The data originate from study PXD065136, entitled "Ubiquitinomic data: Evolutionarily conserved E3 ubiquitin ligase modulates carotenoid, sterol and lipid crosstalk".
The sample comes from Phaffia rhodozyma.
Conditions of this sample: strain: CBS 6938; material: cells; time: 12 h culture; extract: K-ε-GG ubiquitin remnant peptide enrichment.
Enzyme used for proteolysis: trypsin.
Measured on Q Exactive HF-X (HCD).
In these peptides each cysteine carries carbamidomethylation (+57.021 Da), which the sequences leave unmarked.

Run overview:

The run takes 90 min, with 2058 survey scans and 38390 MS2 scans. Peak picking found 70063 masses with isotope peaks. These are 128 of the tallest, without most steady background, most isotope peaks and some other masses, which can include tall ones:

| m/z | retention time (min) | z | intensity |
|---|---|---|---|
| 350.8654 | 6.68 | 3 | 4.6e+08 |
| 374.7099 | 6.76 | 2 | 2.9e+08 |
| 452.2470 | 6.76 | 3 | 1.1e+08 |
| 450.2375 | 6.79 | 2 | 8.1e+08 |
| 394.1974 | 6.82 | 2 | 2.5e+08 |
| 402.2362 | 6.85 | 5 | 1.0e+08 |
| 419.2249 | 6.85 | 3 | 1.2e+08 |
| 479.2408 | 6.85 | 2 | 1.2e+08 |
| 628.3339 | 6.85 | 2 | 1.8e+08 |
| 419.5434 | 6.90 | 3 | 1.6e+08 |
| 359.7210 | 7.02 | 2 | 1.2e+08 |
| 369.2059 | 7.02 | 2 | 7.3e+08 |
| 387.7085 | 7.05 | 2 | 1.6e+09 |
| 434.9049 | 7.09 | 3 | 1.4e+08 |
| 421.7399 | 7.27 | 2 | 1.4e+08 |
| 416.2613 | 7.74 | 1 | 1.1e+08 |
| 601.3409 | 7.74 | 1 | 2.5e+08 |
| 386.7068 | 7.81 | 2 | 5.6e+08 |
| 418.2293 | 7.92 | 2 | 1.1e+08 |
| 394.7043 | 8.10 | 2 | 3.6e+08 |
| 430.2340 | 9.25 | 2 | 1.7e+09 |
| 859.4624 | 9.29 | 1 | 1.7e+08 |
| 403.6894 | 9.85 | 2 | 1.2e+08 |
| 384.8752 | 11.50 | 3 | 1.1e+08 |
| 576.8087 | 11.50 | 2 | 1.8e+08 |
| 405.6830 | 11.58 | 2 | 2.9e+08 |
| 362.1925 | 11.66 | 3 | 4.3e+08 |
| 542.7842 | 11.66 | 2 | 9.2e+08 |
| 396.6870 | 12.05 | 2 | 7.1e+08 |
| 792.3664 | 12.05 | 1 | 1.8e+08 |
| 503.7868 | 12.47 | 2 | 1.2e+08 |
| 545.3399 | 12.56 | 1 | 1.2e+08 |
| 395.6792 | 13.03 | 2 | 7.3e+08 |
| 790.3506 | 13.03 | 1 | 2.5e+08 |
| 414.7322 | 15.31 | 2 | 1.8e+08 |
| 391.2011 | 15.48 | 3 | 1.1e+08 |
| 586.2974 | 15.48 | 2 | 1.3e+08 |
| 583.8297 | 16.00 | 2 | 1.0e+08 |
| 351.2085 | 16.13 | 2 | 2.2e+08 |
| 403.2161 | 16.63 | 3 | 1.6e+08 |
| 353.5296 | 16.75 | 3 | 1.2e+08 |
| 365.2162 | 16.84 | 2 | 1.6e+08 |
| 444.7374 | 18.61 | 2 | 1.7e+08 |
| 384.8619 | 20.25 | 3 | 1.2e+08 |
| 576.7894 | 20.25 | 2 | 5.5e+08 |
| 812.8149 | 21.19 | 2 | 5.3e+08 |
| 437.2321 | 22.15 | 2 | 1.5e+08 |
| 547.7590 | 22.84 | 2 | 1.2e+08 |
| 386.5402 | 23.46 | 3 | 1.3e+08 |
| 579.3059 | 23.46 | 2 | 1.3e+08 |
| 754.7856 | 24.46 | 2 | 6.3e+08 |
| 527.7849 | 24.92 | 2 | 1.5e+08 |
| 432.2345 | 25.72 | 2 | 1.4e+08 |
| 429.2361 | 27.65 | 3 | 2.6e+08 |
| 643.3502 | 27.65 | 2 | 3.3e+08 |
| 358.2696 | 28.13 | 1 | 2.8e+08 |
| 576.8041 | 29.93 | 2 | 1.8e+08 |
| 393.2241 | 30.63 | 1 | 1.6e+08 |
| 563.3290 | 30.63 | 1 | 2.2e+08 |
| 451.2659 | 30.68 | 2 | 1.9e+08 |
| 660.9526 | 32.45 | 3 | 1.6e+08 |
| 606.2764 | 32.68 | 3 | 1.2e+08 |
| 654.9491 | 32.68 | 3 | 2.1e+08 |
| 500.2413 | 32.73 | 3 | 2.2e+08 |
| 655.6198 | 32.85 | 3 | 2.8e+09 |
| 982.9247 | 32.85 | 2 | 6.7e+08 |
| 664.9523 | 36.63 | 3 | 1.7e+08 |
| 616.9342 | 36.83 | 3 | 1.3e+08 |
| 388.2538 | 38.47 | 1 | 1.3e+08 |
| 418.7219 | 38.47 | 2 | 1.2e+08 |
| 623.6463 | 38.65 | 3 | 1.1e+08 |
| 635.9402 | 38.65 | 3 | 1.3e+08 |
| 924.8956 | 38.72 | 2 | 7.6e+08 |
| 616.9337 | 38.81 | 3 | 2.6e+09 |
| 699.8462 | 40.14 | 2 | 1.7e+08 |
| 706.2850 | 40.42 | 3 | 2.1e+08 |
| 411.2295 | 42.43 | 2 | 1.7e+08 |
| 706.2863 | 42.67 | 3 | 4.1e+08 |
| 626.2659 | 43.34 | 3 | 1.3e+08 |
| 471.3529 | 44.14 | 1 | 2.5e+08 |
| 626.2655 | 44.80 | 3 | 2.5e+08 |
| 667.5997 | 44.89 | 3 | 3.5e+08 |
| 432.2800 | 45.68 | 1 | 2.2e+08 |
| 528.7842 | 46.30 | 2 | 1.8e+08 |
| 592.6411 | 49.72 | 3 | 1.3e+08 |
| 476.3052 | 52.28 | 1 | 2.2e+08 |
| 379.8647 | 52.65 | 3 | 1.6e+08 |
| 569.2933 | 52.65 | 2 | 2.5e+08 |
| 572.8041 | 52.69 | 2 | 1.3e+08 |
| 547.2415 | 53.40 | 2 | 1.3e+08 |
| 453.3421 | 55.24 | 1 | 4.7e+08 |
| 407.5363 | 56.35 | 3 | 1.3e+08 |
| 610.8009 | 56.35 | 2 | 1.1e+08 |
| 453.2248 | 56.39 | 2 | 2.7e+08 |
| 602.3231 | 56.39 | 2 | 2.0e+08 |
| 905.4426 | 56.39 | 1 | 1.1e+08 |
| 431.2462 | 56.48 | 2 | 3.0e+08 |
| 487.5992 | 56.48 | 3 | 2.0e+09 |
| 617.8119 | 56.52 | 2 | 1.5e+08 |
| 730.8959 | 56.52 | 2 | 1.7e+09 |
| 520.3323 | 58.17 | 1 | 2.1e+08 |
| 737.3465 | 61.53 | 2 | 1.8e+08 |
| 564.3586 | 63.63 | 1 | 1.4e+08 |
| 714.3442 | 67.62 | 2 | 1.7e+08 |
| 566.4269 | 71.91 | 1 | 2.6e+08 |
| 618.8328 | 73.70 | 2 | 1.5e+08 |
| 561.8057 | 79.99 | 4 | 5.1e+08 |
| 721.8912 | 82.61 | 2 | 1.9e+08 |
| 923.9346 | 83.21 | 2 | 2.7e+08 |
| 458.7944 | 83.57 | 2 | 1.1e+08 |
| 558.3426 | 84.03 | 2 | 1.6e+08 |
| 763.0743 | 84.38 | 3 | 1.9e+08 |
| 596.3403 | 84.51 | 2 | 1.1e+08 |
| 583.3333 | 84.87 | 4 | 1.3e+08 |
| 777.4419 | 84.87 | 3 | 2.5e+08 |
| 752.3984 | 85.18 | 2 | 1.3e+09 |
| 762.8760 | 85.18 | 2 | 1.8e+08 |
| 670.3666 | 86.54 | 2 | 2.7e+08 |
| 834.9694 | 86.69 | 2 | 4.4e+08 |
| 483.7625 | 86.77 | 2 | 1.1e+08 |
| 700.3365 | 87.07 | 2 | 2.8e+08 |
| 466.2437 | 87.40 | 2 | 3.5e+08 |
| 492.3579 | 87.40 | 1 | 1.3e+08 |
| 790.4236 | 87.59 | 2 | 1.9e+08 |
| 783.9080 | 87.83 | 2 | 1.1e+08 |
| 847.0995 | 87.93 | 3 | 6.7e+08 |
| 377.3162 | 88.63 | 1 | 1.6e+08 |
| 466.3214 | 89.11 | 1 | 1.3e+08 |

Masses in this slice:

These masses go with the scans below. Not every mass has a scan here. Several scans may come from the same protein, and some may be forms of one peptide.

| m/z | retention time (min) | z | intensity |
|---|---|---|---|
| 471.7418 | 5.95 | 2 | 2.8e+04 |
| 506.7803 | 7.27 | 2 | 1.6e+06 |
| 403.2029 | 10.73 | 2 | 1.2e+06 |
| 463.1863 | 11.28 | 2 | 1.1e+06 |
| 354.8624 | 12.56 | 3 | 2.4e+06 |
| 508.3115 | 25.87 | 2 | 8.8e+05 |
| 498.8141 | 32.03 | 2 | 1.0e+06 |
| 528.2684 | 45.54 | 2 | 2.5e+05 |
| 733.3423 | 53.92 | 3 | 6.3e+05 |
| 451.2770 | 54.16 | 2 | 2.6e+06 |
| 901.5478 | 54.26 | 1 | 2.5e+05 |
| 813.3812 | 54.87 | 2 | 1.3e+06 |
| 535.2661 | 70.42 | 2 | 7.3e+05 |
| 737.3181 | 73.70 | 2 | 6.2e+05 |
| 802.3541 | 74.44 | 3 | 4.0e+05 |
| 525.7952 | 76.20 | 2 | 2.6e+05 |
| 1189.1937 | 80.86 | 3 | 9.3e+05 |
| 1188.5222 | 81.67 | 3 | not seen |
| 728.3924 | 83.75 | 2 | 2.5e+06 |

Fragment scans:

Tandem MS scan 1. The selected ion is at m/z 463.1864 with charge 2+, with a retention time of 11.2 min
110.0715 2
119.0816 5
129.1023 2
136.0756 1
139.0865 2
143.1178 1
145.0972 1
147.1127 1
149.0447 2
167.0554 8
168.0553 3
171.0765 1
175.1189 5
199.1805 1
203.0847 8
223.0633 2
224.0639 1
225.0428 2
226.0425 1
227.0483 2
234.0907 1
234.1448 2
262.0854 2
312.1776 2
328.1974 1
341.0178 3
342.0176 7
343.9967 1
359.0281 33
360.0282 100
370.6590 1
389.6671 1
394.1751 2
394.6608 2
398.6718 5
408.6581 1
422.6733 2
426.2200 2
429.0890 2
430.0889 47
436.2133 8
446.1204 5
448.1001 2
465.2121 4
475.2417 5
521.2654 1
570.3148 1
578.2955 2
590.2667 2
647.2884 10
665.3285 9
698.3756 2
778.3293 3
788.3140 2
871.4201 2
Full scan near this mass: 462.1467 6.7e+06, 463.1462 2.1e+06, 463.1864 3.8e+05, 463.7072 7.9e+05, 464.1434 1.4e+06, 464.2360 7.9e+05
Peak annotations:
647.2884	y5
175.1189	y1
475.2417	y3
778.3293	y6
110.0715	immonium H
590.2667	y4
312.1776	y2
136.0756	immonium Y
389.6671	y6²⁺
Top hit: M[Oxidation]MGDYHR, probability 90%
From: 14-3-3 protein (A0A0F7STT2, Phaffia rhodozyma)
Apparently also in the isolation window: TCSLACSK [z=2] - y1 147.1127, y2 234.1448, b2 262.0854, y3 394.1751, y4 465.2121, y5 578.2955, y6 665.3285

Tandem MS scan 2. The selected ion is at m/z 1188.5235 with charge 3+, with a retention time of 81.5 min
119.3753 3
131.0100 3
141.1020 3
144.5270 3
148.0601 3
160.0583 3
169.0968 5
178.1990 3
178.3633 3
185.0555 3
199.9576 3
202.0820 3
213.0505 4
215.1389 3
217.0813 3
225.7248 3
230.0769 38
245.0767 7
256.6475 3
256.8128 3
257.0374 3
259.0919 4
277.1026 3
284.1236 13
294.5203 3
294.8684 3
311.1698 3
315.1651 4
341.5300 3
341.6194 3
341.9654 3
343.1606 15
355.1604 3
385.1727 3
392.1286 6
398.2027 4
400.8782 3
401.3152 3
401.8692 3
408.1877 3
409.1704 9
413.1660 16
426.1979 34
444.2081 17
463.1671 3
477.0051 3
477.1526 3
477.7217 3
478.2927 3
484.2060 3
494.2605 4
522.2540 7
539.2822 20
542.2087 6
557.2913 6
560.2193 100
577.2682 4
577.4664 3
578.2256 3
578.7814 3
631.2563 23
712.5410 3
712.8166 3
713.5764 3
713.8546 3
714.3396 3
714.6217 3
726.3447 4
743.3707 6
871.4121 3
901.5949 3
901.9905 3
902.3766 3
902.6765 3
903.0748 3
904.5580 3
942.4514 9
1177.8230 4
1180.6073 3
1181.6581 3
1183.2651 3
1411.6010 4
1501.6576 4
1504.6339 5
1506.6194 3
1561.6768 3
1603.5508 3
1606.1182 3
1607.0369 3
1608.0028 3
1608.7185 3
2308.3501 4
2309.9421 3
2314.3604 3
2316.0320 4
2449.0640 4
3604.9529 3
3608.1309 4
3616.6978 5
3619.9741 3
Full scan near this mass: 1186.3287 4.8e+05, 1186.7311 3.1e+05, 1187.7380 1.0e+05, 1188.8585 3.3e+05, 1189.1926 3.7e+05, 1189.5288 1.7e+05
Peak annotations:
560.2193	y5
230.0769	b2
426.1979	b4-H2O
631.2563	y6
539.2822	b5-H2O
444.2081	b4
413.1660	int. PADE
343.1606	b3
284.1236	int. GEP
245.0767	int. DE
392.1286	y3
743.3707	b6
542.2087	y5-H2O
557.2913	b5
169.0968	int. AP
315.1651	a3
726.3447	b6-NH3
1501.6576	y13
259.0919	y2-H2O
213.0505	b2-NH3
355.1604	int. APAD
148.0601	y1
202.0820	a2
217.0813	int. DE-CO
385.1727	int. GEPT
141.1020	int. AP-CO
463.1671	y4
311.1698	int. AAPA
277.1026	y2
215.1389	int. LT
Top hit: DNLTLWTSDMQENEAKGEPTK[GG]EETAAPADEE, probability 90%
From: 14-3-3 protein (A0A0F7STT2, Phaffia rhodozyma)

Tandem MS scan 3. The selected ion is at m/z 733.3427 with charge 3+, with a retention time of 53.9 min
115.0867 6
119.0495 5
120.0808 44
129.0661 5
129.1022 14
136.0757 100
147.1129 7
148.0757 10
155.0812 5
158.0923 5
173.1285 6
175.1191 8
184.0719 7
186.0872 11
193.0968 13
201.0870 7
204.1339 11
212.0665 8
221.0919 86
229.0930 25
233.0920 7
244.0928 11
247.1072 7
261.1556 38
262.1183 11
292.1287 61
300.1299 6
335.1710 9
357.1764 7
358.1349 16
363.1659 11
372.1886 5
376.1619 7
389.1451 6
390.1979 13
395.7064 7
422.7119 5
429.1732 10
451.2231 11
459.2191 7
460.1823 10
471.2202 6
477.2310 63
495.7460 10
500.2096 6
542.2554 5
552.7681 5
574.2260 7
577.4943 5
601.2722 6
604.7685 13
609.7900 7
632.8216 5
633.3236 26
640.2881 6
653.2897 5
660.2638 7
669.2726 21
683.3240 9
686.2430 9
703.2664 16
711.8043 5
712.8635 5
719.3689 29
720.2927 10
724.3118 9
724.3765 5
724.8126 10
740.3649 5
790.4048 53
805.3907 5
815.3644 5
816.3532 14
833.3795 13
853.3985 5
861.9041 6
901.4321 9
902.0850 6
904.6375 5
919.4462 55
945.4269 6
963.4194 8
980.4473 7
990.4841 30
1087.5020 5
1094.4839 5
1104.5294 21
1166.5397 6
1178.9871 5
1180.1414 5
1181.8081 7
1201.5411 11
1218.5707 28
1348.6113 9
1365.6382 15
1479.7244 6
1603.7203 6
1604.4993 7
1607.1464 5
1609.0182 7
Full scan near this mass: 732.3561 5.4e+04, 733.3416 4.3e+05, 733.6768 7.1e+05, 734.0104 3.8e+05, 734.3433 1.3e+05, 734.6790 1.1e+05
Peak annotations:
136.0757	immonium Y
221.0919	b2
477.2310	y5
292.1287	b3
919.4462	y8
790.4048	y7
120.0808	immonium F
261.1556	y3
990.4841	y9
719.3689	y6
1218.5707	y11
229.0930	int. NN
1104.5294	y10
703.2664	b7-NH3
358.1349	int. NNE
1365.6382	y12
816.3532	b8-NH3
129.1022	y1-H2O
193.0968	a2
390.1979	y4
833.3795	b8
363.1659	b4
451.2231	y8-H2O²⁺
262.1183	int. FN
244.0928	int. NE
204.1339	y2
1201.5411	y11-NH3
186.0872	int. AN
495.7460	y9²⁺
720.2927	b7
460.1823	b5-NH3
429.1732	int. ANNE
901.4321	y8-H2O
1348.6113	y12-NH3
335.1710	a4
683.3240	y12²⁺
963.4194	b9-NH3
357.1764	int. NEL
459.2191	y5-H2O
574.2260	b6-NH3
147.1129	y1
201.0870	int. AE
395.7064	y7²⁺
980.4473	b9
609.7900	y11²⁺
376.1619	int. FNN
300.1299	int. ANN
601.2722	y11-NH3²⁺
945.4269	y17-NH3²⁺
471.2202	int. NNEL
372.1886	y4-H2O
1094.4839	b10
158.0923	int. AN-CO
815.3644	b8-H2O
552.7681	y10²⁺
129.0661	int. GA
1087.5020	y10-NH3
Top hit: YGAANNELFNNAEAK[GG]SEGGK, probability 99%
From: ATP synthase subunit gamma (A0A0F7SJ90, Phaffia rhodozyma)

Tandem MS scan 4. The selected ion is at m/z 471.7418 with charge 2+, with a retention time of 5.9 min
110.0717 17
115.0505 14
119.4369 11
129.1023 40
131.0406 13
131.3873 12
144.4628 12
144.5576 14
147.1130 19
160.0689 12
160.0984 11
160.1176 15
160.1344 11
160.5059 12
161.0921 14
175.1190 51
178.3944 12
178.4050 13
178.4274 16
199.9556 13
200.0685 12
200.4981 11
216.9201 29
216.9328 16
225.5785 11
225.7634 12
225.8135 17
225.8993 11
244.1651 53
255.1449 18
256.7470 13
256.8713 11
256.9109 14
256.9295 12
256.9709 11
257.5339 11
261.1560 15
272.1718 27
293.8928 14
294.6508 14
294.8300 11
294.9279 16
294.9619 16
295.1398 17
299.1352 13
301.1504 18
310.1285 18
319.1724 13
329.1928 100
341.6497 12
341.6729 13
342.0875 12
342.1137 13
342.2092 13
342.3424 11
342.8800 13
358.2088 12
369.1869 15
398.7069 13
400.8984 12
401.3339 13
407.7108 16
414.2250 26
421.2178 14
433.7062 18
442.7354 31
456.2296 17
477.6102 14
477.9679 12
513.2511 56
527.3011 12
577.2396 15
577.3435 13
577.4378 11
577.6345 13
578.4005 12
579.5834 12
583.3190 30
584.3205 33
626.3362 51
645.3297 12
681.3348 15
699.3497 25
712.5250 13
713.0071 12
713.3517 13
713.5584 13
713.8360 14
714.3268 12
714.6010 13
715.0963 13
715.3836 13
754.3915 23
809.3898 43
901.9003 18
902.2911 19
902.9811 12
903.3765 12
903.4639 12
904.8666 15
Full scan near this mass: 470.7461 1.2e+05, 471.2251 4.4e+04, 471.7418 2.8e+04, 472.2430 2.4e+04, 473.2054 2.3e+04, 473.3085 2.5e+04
Peak annotations:
513.2511	y5
626.3362	y6
175.1190	y1
754.3915	y7
110.0717	immonium H
456.2296	y4
369.1869	y7-NH3²⁺
681.3348	b7
161.0921	a2
421.2178	y8²⁺
319.1724	y3
299.1352	b3-H2O
Top hit: TSQLGHGSR, probability 99%
From: FOG: RRM domain (A0A0F7ST78, Phaffia rhodozyma)

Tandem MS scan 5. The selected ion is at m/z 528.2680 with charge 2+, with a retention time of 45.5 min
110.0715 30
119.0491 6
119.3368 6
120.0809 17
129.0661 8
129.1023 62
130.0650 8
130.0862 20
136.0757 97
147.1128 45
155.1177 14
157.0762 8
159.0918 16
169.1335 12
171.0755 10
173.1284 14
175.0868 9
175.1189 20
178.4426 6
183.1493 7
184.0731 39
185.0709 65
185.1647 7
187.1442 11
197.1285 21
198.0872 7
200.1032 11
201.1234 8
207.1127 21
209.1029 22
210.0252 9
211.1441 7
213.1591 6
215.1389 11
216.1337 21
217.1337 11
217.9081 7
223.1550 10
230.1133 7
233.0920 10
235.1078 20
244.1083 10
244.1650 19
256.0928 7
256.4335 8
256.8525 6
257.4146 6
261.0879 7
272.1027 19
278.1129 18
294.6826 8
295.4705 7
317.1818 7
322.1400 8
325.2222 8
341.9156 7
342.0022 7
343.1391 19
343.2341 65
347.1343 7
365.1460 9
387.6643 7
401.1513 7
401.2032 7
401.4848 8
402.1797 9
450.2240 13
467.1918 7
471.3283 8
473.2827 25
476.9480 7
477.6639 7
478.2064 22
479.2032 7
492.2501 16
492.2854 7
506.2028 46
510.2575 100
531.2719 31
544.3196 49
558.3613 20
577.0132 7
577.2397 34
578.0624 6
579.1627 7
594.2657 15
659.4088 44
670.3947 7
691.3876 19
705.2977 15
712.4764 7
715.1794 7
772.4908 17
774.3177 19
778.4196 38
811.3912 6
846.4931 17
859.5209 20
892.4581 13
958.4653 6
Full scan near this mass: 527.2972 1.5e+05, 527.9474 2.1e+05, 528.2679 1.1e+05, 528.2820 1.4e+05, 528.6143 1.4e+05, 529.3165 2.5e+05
Peak annotations:
136.0757	immonium Y
544.3196	y6
778.4196	y8
473.2827	y5
175.1189	y1
691.3876	y7
278.1129	b2
120.0809	immonium F
892.4581	y9
365.1460	b3
261.0879	b2-NH3
347.1343	b3-H2O
Top hit: YNSFAGGALR, probability 99%
From: FOG: RRM domain (A0A0F7ST78, Phaffia rhodozyma)

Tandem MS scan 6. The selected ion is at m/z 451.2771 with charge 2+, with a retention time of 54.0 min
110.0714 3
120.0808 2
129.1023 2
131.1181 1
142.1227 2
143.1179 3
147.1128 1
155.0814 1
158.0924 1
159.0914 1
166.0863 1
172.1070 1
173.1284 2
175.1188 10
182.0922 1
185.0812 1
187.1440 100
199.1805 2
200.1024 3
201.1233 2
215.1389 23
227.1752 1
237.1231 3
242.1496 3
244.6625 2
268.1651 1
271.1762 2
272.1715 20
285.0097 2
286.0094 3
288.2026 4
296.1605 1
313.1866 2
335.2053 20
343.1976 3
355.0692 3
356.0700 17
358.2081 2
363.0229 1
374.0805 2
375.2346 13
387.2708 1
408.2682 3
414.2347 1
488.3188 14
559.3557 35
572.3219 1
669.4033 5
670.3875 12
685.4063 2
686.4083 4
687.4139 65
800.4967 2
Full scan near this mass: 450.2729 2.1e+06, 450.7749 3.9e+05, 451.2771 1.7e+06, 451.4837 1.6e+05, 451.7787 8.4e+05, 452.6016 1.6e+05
Peak annotations:
187.1440	a2
687.4139	y6
559.3557	y5
215.1389	b2
335.2053	y6-H2O²⁺
488.3188	y4
375.2346	y3
670.3875	y6-NH3
175.1188	y1
669.4033	y6-H2O
288.2026	y2
242.1496	int. LQ
200.1024	int. QA
343.1976	b3
358.2081	y3-NH3
173.1284	int. LS-CO
271.1762	y2-NH3
313.1866	int. LQA
800.4967	y7
244.6625	y4²⁺
201.1233	int. LS
414.2347	b4
172.1070	int. QA-CO
158.0924	y1-NH3
Top hit: TLQALSIR, probability 99%
From: Probable rho2-gtp binding protein rho2 (A0A0F7SXW2, Phaffia rhodozyma)

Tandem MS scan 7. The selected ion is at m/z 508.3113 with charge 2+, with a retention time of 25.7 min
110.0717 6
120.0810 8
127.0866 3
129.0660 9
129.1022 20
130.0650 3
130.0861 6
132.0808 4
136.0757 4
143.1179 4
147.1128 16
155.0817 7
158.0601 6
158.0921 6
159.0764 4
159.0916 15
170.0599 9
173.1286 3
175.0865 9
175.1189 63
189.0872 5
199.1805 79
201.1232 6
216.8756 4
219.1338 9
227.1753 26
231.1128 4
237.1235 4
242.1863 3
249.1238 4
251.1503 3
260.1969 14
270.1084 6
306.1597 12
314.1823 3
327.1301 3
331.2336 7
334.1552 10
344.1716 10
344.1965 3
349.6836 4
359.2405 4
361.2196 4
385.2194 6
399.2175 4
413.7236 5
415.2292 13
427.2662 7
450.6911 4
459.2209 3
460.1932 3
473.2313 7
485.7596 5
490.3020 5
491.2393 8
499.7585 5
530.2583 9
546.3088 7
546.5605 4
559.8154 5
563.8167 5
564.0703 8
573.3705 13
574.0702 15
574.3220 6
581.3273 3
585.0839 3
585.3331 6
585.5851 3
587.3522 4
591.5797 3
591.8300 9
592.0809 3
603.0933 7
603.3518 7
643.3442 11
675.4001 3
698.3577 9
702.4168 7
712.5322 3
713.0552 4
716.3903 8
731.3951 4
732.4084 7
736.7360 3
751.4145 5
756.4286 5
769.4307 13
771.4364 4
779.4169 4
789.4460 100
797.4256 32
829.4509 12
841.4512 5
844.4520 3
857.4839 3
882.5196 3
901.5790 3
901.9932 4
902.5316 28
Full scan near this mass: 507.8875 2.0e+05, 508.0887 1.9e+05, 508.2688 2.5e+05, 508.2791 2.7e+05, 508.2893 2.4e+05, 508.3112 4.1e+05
Peak annotations:
789.4460	y6
199.1805	a2
902.5316	y7
227.1753	b2
129.1022	y1-H2O
147.1128	y1
260.1969	y2
573.3705	y4
530.2583	int. SEK[GG]A
702.4168	y5
427.2662	int. K[GG]AL
331.2336	y3
130.0861	y1-NH3
756.4286	b6
771.4364	y6-H2O
459.2209	int. SEK[GG]
242.1863	y2-H2O
Top hit: ILSEK[GG]ALK, probability 99%
From: ATP synthase subunit gamma (A0A0F7SJ90, Phaffia rhodozyma)

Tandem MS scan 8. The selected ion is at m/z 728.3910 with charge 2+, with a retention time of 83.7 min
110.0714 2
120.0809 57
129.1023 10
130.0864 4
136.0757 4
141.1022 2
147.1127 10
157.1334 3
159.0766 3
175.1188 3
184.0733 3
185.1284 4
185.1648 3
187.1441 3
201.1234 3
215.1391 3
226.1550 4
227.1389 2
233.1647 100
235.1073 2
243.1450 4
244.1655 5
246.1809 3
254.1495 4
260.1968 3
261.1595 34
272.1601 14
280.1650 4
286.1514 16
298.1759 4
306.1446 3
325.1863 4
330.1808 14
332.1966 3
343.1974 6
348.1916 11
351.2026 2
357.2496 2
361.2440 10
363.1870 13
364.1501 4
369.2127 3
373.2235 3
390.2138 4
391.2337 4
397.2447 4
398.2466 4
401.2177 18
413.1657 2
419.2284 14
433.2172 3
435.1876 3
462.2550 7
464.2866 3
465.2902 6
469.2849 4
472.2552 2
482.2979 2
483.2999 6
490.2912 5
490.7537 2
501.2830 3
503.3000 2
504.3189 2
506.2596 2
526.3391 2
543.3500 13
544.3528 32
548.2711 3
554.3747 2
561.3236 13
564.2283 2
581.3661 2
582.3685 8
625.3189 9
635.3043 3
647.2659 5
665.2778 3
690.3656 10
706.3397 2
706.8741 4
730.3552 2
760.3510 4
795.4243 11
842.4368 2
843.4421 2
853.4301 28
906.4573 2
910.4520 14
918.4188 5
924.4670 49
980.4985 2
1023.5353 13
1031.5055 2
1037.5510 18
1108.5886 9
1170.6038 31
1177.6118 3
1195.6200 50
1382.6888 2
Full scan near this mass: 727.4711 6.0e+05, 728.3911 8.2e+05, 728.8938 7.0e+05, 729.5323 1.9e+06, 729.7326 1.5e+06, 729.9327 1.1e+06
Peak annotations:
233.1647	a2
120.0809	immonium F
1195.6200	y11
924.4670	y8
261.1595	b2
853.4301	y7
401.2177	b4-H2O
1037.5510	y9
419.2284	b4
272.1601	int. ISA
330.1808	b3-H2O
561.3236	y5
348.1916	b3
361.2440	y3
147.1127	y1
129.1023	y1-H2O
690.3656	y6
1108.5886	y10
343.1974	int. SAIA
490.2912	y4
364.1501	int. AYE
185.1284	int. AI
136.0757	immonium Y
254.1495	int. ISA-H2O
130.0864	y1-NH3
391.2337	a4
187.1441	int. TI-CO
215.1391	int. TI
201.1234	int. IS
1177.6118	y11-H2O
260.1968	y2
157.1334	int. AI-CO
435.1876	int. AYEA
159.0766	int. SA
235.1073	int. AY
906.4573	y8-H2O
Top hit: FISAIAYEAETIK, probability 99%
From: ATP synthase subunit gamma (A0A0F7SJ90, Phaffia rhodozyma)

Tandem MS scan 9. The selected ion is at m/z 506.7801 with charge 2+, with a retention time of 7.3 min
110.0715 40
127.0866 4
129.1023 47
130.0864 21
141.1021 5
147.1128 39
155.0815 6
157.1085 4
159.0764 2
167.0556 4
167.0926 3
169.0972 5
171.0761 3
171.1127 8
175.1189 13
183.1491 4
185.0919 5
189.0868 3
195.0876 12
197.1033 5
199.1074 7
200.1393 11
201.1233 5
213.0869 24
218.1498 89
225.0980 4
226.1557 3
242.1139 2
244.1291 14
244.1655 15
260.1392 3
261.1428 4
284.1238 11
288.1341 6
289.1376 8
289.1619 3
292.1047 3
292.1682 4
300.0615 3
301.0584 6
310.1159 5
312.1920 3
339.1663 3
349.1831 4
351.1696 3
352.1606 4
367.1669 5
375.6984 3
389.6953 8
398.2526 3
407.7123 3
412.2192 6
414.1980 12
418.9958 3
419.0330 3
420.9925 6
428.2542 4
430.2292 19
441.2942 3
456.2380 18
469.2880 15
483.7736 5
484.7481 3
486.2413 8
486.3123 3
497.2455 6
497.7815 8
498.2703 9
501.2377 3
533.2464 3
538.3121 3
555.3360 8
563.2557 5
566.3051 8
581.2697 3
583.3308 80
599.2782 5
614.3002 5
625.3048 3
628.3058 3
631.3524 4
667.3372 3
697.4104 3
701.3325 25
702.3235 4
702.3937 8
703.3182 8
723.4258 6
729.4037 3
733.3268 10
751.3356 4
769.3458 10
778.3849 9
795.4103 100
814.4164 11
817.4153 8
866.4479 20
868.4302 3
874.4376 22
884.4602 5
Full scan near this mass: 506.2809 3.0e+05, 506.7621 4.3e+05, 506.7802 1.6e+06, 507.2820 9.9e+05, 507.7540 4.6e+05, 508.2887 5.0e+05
Peak annotations:
795.4103	b8
218.1498	y2
583.3308	b6
129.1023	y1-H2O
147.1128	y1
213.0869	int. PD
130.0864	y1-NH3
866.4479	b9
430.2292	y4
469.2880	b5
200.1393	y2-H2O
284.1238	int. PDA
498.2703	precursor-NH3²⁺
778.3849	b8-NH3
566.3051	b6-NH3
171.1127	int. AV
389.6953	b8-NH3²⁺
555.3360	a6
412.2192	y4-H2O
201.1233	y2-NH3
185.0919	int. PD-CO
292.1682	b6²⁺
398.2526	b4
441.2942	a5
Top hit: RAVAANPDAK, probability 99%
From: ATP synthase subunit gamma (A0A0F7SJ90, Phaffia rhodozyma)

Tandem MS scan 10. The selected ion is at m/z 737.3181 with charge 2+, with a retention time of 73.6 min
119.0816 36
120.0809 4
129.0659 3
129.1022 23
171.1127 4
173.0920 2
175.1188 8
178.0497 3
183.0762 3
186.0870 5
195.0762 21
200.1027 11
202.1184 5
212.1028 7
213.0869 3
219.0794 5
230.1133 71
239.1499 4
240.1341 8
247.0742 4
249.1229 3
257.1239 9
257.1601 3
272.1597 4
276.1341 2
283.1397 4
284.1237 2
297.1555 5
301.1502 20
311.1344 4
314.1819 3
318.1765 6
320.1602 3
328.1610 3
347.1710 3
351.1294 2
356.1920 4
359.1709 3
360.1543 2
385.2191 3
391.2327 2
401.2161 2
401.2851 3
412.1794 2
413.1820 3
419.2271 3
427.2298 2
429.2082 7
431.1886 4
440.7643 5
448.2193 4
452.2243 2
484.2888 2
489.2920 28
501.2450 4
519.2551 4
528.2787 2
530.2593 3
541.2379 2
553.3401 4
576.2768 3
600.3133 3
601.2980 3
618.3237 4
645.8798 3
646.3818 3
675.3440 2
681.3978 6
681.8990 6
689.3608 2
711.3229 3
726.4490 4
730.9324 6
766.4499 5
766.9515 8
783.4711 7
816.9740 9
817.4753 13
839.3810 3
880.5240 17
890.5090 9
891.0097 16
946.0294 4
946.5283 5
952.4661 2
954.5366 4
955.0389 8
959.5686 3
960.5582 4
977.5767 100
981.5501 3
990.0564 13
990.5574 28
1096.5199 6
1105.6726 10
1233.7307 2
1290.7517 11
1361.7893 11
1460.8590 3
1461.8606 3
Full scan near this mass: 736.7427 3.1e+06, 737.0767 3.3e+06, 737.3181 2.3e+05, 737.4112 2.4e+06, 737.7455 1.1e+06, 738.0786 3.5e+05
Peak annotations:
175.1188	y1
1096.5199	y9
219.0794	a2
247.0742	b2
711.3229	y5
839.3810	y6
952.4661	y7
452.2243	y3
Top hit: DMMGSLQMQYNR, probability 90%
From: ATP synthase subunit gamma (A0A0F7SJ90, Phaffia rhodozyma)
Apparently also in the isolation window: TQAQFTAVAGQKPPGPVEIIR [z=3] - b2 230.1133, b3 301.1502, y3 401.2851, b4 429.2082, b5 576.2768, y6 726.4490, y7 783.4711, y8 880.5240, y9 977.5767, y10 1105.6726, y11 1233.7307, y12 1290.7517, y13 1361.7893, y14 1460.8590

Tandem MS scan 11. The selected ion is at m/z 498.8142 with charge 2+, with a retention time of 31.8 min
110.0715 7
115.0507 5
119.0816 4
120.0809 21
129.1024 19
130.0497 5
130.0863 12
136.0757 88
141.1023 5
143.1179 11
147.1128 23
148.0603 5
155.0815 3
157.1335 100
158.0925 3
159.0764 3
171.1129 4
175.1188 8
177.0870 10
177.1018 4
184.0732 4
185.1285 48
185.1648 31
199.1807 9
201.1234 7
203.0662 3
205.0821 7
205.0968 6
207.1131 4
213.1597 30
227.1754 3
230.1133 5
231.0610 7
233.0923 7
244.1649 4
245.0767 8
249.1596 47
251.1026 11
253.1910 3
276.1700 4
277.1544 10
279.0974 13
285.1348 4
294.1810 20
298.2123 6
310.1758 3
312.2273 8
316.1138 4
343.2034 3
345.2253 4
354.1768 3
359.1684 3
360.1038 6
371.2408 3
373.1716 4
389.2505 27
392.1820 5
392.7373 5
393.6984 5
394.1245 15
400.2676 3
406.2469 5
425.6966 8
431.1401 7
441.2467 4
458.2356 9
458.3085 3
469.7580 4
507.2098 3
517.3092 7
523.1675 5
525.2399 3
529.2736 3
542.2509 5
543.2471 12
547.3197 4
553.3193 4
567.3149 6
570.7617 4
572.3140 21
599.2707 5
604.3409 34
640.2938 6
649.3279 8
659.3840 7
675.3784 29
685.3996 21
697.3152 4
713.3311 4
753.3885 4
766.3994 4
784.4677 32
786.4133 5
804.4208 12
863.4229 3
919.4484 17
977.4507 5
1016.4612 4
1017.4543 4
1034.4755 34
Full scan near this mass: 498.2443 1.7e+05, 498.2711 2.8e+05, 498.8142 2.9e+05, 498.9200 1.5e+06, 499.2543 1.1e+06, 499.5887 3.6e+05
Peak annotations:
784.4677	y7
185.1648	a2
213.1597	b2
147.1128	y1
572.3140	y5
685.3996	y6
129.1024	y1-H2O
130.0863	y1-NH3
312.2273	b3
392.7373	y7²⁺
244.1649	y2
343.2034	y6²⁺
400.2676	y3
Top hit: IVVLGDRPK, probability 99%
From: ATP synthase subunit gamma (A0A0F7SJ90, Phaffia rhodozyma)

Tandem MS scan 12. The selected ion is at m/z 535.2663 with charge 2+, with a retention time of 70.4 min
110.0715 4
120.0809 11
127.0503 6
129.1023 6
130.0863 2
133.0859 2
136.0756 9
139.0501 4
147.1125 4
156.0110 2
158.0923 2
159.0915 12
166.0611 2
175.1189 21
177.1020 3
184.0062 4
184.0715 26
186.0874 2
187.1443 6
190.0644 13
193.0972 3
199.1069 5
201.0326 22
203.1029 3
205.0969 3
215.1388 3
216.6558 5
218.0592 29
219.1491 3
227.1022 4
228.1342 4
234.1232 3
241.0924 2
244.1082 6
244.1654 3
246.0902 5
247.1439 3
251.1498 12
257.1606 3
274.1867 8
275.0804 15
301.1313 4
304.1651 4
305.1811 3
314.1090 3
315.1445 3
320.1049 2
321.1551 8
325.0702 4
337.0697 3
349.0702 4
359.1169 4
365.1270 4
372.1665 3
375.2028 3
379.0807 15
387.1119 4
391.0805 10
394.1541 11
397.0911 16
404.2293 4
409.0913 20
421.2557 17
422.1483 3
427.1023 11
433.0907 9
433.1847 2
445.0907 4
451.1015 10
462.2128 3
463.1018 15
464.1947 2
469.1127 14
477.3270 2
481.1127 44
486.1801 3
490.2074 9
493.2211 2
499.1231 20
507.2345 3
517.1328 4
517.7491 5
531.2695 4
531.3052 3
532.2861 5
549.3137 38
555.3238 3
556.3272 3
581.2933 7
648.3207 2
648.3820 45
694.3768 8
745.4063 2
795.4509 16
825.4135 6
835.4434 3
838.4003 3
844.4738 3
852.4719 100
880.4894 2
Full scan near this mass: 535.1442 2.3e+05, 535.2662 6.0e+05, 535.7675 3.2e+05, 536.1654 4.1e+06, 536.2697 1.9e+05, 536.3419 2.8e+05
Peak annotations:
852.4719	y7
648.3820	y5
549.3137	y4
218.0592	b2
175.1189	y1
421.2557	y3
795.4509	y6
275.0804	b3
190.0644	a2
394.1541	a4
120.0809	immonium F
274.1867	y2
532.2861	y4-NH3
304.1651	int. GFV
404.2293	y3-NH3
365.1270	int. CGF
835.4434	y7-NH3
531.3052	y4-H2O
422.1483	b4
257.1606	y2-NH3
375.2028	int. FVQ
158.0923	y1-NH3
464.1947	int. CGFV
Top hit: GCGFVQFVR, probability 99%
From: FOG: RRM domain (A0A0F7ST78, Phaffia rhodozyma)
Apparently also in the isolation window: GGMMLFEASK [z=2] - y1 147.1125, b3 246.0902, y3 305.1811, y5 581.2933, y6 694.3768, y7 825.4135

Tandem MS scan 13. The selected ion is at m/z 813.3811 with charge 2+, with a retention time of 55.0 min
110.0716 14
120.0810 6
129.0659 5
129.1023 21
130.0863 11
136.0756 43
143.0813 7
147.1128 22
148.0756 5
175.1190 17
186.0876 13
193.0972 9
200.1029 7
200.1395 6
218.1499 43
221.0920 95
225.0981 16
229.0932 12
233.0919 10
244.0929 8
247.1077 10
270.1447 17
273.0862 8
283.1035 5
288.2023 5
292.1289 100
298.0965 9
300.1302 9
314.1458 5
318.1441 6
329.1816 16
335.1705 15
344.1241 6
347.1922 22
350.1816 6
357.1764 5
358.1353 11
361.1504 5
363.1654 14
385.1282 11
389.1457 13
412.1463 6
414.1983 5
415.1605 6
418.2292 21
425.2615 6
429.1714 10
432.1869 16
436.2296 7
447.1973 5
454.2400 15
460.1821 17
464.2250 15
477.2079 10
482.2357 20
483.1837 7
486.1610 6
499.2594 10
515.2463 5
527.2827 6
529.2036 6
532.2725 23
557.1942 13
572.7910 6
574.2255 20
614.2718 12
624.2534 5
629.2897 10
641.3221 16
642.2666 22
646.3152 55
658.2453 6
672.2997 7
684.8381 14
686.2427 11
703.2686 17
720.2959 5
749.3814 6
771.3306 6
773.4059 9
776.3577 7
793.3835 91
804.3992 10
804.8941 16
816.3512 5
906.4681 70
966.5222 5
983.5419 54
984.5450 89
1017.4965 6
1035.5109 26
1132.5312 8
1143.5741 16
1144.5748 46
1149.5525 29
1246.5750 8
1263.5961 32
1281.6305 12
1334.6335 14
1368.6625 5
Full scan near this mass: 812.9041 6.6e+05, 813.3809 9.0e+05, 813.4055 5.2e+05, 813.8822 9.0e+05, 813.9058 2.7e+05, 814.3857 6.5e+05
Compared with scan 3, this peptide measures about 572.26 Da lighter. Shared peaks include that scan's b2, b3, b4, b7 and y1. Shifted by that mass: that scan's y7 to 218.1499 (y2 here), y8 to 347.1922 (y3 here), y9 to 418.2292 (y4 here), y10 to 532.2725 (y5 here), y11 to 646.3152 (y6 here).
Peak annotations:
292.1289	b3
221.0920	b2
793.3835	y7
906.4681	y8
646.3152	y6
218.1499	y2
136.0756	immonium Y
1263.5961	y11
1149.5525	y10
1035.5109	y9
532.2725	y5
347.1922	y3
147.1128	y1
418.2292	y4
129.1023	y1-H2O
574.2255	b6-NH3
460.1821	b5-NH3
703.2686	b7-NH3
329.1816	y3-H2O
335.1705	a4
363.1654	b4
1334.6335	y12
186.0876	int. AN
229.0932	int. NN
130.0863	y1-NH3
358.1353	int. NNE
429.1714	int. ANNE
477.2079	b5
629.2897	y6-NH3
193.0972	a2
300.1302	int. ANN
1246.5750	y11-NH3
1132.5312	y10-NH3
244.0929	int. NE
200.1029	int. GAA
776.3577	y7-NH3
143.0813	int. AA
200.1395	y2-H2O
1017.4965	y9-H2O
120.0810	immonium F
447.1973	int. FNNA
129.0659	int. GA
515.2463	y5-NH3
314.1458	int. GAAN
720.2959	b7
357.1764	int. NEL
816.3512	b8-NH3
Top hit: YGAANNELFNNAEAK, probability 99%
From: ATP synthase subunit gamma (A0A0F7SJ90, Phaffia rhodozyma)

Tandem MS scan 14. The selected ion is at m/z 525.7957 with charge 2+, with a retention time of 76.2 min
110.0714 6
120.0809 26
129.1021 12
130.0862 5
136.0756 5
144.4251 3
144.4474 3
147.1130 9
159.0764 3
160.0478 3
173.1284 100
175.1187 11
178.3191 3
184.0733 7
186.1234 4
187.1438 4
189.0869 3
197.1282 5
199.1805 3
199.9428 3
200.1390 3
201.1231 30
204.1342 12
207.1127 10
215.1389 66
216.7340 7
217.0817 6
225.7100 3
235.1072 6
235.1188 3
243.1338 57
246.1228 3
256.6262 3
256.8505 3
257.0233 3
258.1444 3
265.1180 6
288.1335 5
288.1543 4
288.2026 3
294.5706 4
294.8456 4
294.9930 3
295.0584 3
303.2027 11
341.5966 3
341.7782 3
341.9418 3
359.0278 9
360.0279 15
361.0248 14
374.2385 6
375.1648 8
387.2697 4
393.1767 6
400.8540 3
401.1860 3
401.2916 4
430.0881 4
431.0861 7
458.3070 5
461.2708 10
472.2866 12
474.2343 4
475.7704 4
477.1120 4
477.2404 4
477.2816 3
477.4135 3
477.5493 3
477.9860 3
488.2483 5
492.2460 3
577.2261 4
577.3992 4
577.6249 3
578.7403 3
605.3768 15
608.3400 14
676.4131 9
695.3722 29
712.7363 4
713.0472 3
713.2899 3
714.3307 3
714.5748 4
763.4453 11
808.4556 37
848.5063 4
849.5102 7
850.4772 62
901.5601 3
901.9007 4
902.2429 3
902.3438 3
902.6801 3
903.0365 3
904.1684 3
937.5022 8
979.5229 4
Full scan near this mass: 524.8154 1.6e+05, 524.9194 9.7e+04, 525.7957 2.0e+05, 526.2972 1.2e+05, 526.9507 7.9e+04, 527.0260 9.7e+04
Peak annotations:
215.1389	a2
243.1338	b2
808.4556	y8
695.3722	y7
120.0809	immonium F
608.3400	y6
204.1342	y2
129.1021	y1-H2O
303.2027	y3
461.2708	y5
147.1130	y1
937.5022	y9
393.1767	int. SFSA
374.2385	y4
130.0862	y1-NH3
186.1234	y2-H2O
258.1444	int. SAV
Top hit: LELSFSAVGK, probability 99%
From: ATP synthase subunit gamma (A0A0F7SJ90, Phaffia rhodozyma)

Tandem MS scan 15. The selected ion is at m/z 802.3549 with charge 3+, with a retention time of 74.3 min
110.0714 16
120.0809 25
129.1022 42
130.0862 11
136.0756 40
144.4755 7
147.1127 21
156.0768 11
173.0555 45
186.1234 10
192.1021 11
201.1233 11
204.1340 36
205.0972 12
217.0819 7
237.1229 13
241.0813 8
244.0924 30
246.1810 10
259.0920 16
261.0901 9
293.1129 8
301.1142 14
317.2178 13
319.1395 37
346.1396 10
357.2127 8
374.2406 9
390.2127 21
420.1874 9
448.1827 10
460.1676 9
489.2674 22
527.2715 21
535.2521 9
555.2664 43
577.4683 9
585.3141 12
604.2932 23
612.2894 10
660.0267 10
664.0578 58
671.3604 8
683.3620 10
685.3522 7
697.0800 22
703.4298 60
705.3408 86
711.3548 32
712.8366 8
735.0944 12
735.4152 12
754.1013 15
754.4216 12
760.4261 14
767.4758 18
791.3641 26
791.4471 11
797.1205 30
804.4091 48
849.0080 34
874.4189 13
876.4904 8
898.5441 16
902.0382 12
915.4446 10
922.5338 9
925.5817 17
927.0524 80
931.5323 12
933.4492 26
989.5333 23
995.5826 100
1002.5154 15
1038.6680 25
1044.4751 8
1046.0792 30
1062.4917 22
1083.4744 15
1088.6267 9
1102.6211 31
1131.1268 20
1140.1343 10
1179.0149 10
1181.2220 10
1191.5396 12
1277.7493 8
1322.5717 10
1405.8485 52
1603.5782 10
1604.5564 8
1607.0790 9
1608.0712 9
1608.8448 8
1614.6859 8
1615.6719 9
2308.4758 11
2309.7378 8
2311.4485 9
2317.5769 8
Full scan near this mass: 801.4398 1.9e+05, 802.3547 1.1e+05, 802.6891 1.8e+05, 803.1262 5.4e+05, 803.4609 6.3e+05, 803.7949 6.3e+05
Peak annotations:
705.3408	y6
804.4091	y7
173.0555	b2
129.1022	y1-H2O
136.0756	immonium Y
244.0924	b3
791.3641	b7
933.4492	y8
120.0809	immonium F
604.2932	y5
1062.4917	y9
489.2674	y4
147.1127	y1
1083.4744	b9
301.1142	b4
1191.5396	y10
130.0862	y1-NH3
1322.5717	y11
246.1810	y2
448.1827	b5
915.4446	y8-H2O
420.1874	a5
460.1676	int. TDDQ
374.2406	y3
535.2521	int. K[GG]YE
1044.4751	y9-H2O
357.2127	y3-NH3
1614.6859	y13
Top hit: DGAGFTK[GG]YEMEEEVTDDQVK, probability 99%
From: ATP synthase subunit gamma (A0A0F7SJ90, Phaffia rhodozyma)

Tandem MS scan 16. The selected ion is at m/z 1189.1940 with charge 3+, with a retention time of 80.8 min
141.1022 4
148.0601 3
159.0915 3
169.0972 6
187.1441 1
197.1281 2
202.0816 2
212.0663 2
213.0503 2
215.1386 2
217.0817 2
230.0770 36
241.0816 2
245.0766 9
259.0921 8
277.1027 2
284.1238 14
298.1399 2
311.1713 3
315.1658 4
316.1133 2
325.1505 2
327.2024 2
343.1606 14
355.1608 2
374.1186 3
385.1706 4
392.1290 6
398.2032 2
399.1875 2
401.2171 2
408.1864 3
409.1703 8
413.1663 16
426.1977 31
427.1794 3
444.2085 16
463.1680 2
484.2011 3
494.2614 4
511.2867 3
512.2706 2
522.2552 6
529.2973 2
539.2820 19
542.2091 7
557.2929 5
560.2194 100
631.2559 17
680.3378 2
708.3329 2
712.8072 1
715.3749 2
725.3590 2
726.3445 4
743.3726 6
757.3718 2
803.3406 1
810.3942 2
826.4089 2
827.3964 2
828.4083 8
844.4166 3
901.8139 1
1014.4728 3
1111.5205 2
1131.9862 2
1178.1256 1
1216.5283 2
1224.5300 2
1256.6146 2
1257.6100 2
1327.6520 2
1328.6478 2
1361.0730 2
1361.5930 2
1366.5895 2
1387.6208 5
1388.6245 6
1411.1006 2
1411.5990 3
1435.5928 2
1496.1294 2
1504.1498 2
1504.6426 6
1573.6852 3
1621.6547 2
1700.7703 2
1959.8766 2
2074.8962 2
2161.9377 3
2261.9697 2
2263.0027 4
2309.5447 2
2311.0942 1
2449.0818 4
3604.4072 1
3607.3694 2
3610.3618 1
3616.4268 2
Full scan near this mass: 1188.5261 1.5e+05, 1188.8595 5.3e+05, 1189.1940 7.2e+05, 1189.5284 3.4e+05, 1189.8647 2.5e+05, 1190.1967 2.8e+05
Peak annotations:
560.2194	y5
230.0770	b2
426.1977	b4-H2O
539.2820	b5-H2O
631.2559	y6
413.1663	int. PADE
444.2085	b4
284.1238	int. GEP
343.1606	b3
245.0766	int. DE
259.0921	y2-H2O
542.2091	y5-H2O
743.3726	b6
392.1290	y3
1388.6245	y13 iso1
1504.6426	y26²⁺ iso1
169.0972	int. AP
557.2929	b5
1387.6208	y13
726.3445	b6-NH3
315.1658	a3
385.1706	int. GEPT
141.1022	int. AP-CO
1411.5990	y25²⁺ iso1
148.0601	y1
311.1713	int. AAPA
427.1794	b4-NH3
1573.6852	y15
374.1186	y3-H2O
844.4166	b7
159.0915	immonium W
355.1608	int. APAD
213.0503	b2-NH3
277.1027	y2
529.2973	a5
401.2171	int. TLW
217.0817	int. DE-CO
215.1386	int. LT
463.1680	y4
1504.1498	y26²⁺
826.4089	b7-H2O
202.0816	a2
212.0663	b2-H2O
197.1281	int. LT-H2O
327.2024	int. PTK
725.3590	b6-H2O
325.1505	b3-H2O
715.3749	a6
827.3964	b7-NH3
316.1133	int. ADE
1411.1006	y25²⁺
187.1441	int. LT-CO
803.3406	y8
Top hit: DNLTLWTSDMQENEAK[GG]GEPTKEETAAPADEE at M+2, probability 90%
From: 14-3-3 protein (A0A0F7STT2, Phaffia rhodozyma)

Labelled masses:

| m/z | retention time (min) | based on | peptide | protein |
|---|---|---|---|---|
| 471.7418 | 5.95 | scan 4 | TSQLGHGSR | FOG: RRM domain (A0A0F7ST78) |
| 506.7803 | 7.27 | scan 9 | RAVAANPDAK | ATP synthase subunit gamma (A0A0F7SJ90) |
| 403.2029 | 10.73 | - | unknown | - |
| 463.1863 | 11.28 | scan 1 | M[Oxidation]MGDYHR | 14-3-3 protein (A0A0F7STT2) |
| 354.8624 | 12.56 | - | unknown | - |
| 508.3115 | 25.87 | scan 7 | ILSEK[GG]ALK | ATP synthase subunit gamma (A0A0F7SJ90) |
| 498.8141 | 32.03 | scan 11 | IVVLGDRPK | ATP synthase subunit gamma (A0A0F7SJ90) |
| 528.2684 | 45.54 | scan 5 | YNSFAGGALR | FOG: RRM domain (A0A0F7ST78) |
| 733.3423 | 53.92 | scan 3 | YGAANNELFNNAEAK[GG]SEGGK | ATP synthase subunit gamma (A0A0F7SJ90) |
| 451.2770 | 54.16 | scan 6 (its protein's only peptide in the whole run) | TLQALSIR | Probable rho2-gtp binding protein rho2 (A0A0F7SXW2) (rests on one peptide) |
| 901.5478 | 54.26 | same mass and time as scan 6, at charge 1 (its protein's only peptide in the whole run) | TLQALSIR | Probable rho2-gtp binding protein rho2 (A0A0F7SXW2) (rests on one peptide) |
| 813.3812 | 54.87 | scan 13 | YGAANNELFNNAEAK | ATP synthase subunit gamma (A0A0F7SJ90) |
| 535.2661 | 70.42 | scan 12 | GCGFVQFVR | FOG: RRM domain (A0A0F7ST78) |
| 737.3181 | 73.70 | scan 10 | DMMGSLQMQYNR | ATP synthase subunit gamma (A0A0F7SJ90) |
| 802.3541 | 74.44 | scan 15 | DGAGFTK[GG]YEMEEEVTDDQVK | ATP synthase subunit gamma (A0A0F7SJ90) |
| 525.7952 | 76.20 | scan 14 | LELSFSAVGK | ATP synthase subunit gamma (A0A0F7SJ90) |
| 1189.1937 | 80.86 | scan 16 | DNLTLWTSDMQENEAK[GG]GEPTKEETAAPADEE at M+2 | 14-3-3 protein (A0A0F7STT2) |
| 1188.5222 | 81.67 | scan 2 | DNLTLWTSDMQENEAKGEPTK[GG]EETAAPADEE | 14-3-3 protein (A0A0F7STT2) |
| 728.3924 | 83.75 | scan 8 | FISAIAYEAETIK | ATP synthase subunit gamma (A0A0F7SJ90) |

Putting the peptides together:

- Scans 1, 2 and 16: 2 peptides of 14-3-3 protein (A0A0F7STT2, Phaffia rhodozyma). These scans cover residues 173-179 and 275-305 of its 305 residues.
- Scans 3, 7, 8, 9, 10, 11, 13, 14 and 15: 9 peptides of ATP synthase subunit gamma (A0A0F7SJ90, Phaffia rhodozyma). These scans cover residues 72-91, 117-135, 146-155, 187-227 and 262-273 of its 293 residues.
- Scans 4, 5 and 12: 3 peptides of FOG: RRM domain (A0A0F7ST78, Phaffia rhodozyma). These scans cover residues 735-743 and 1177-1195 of its 1205 residues.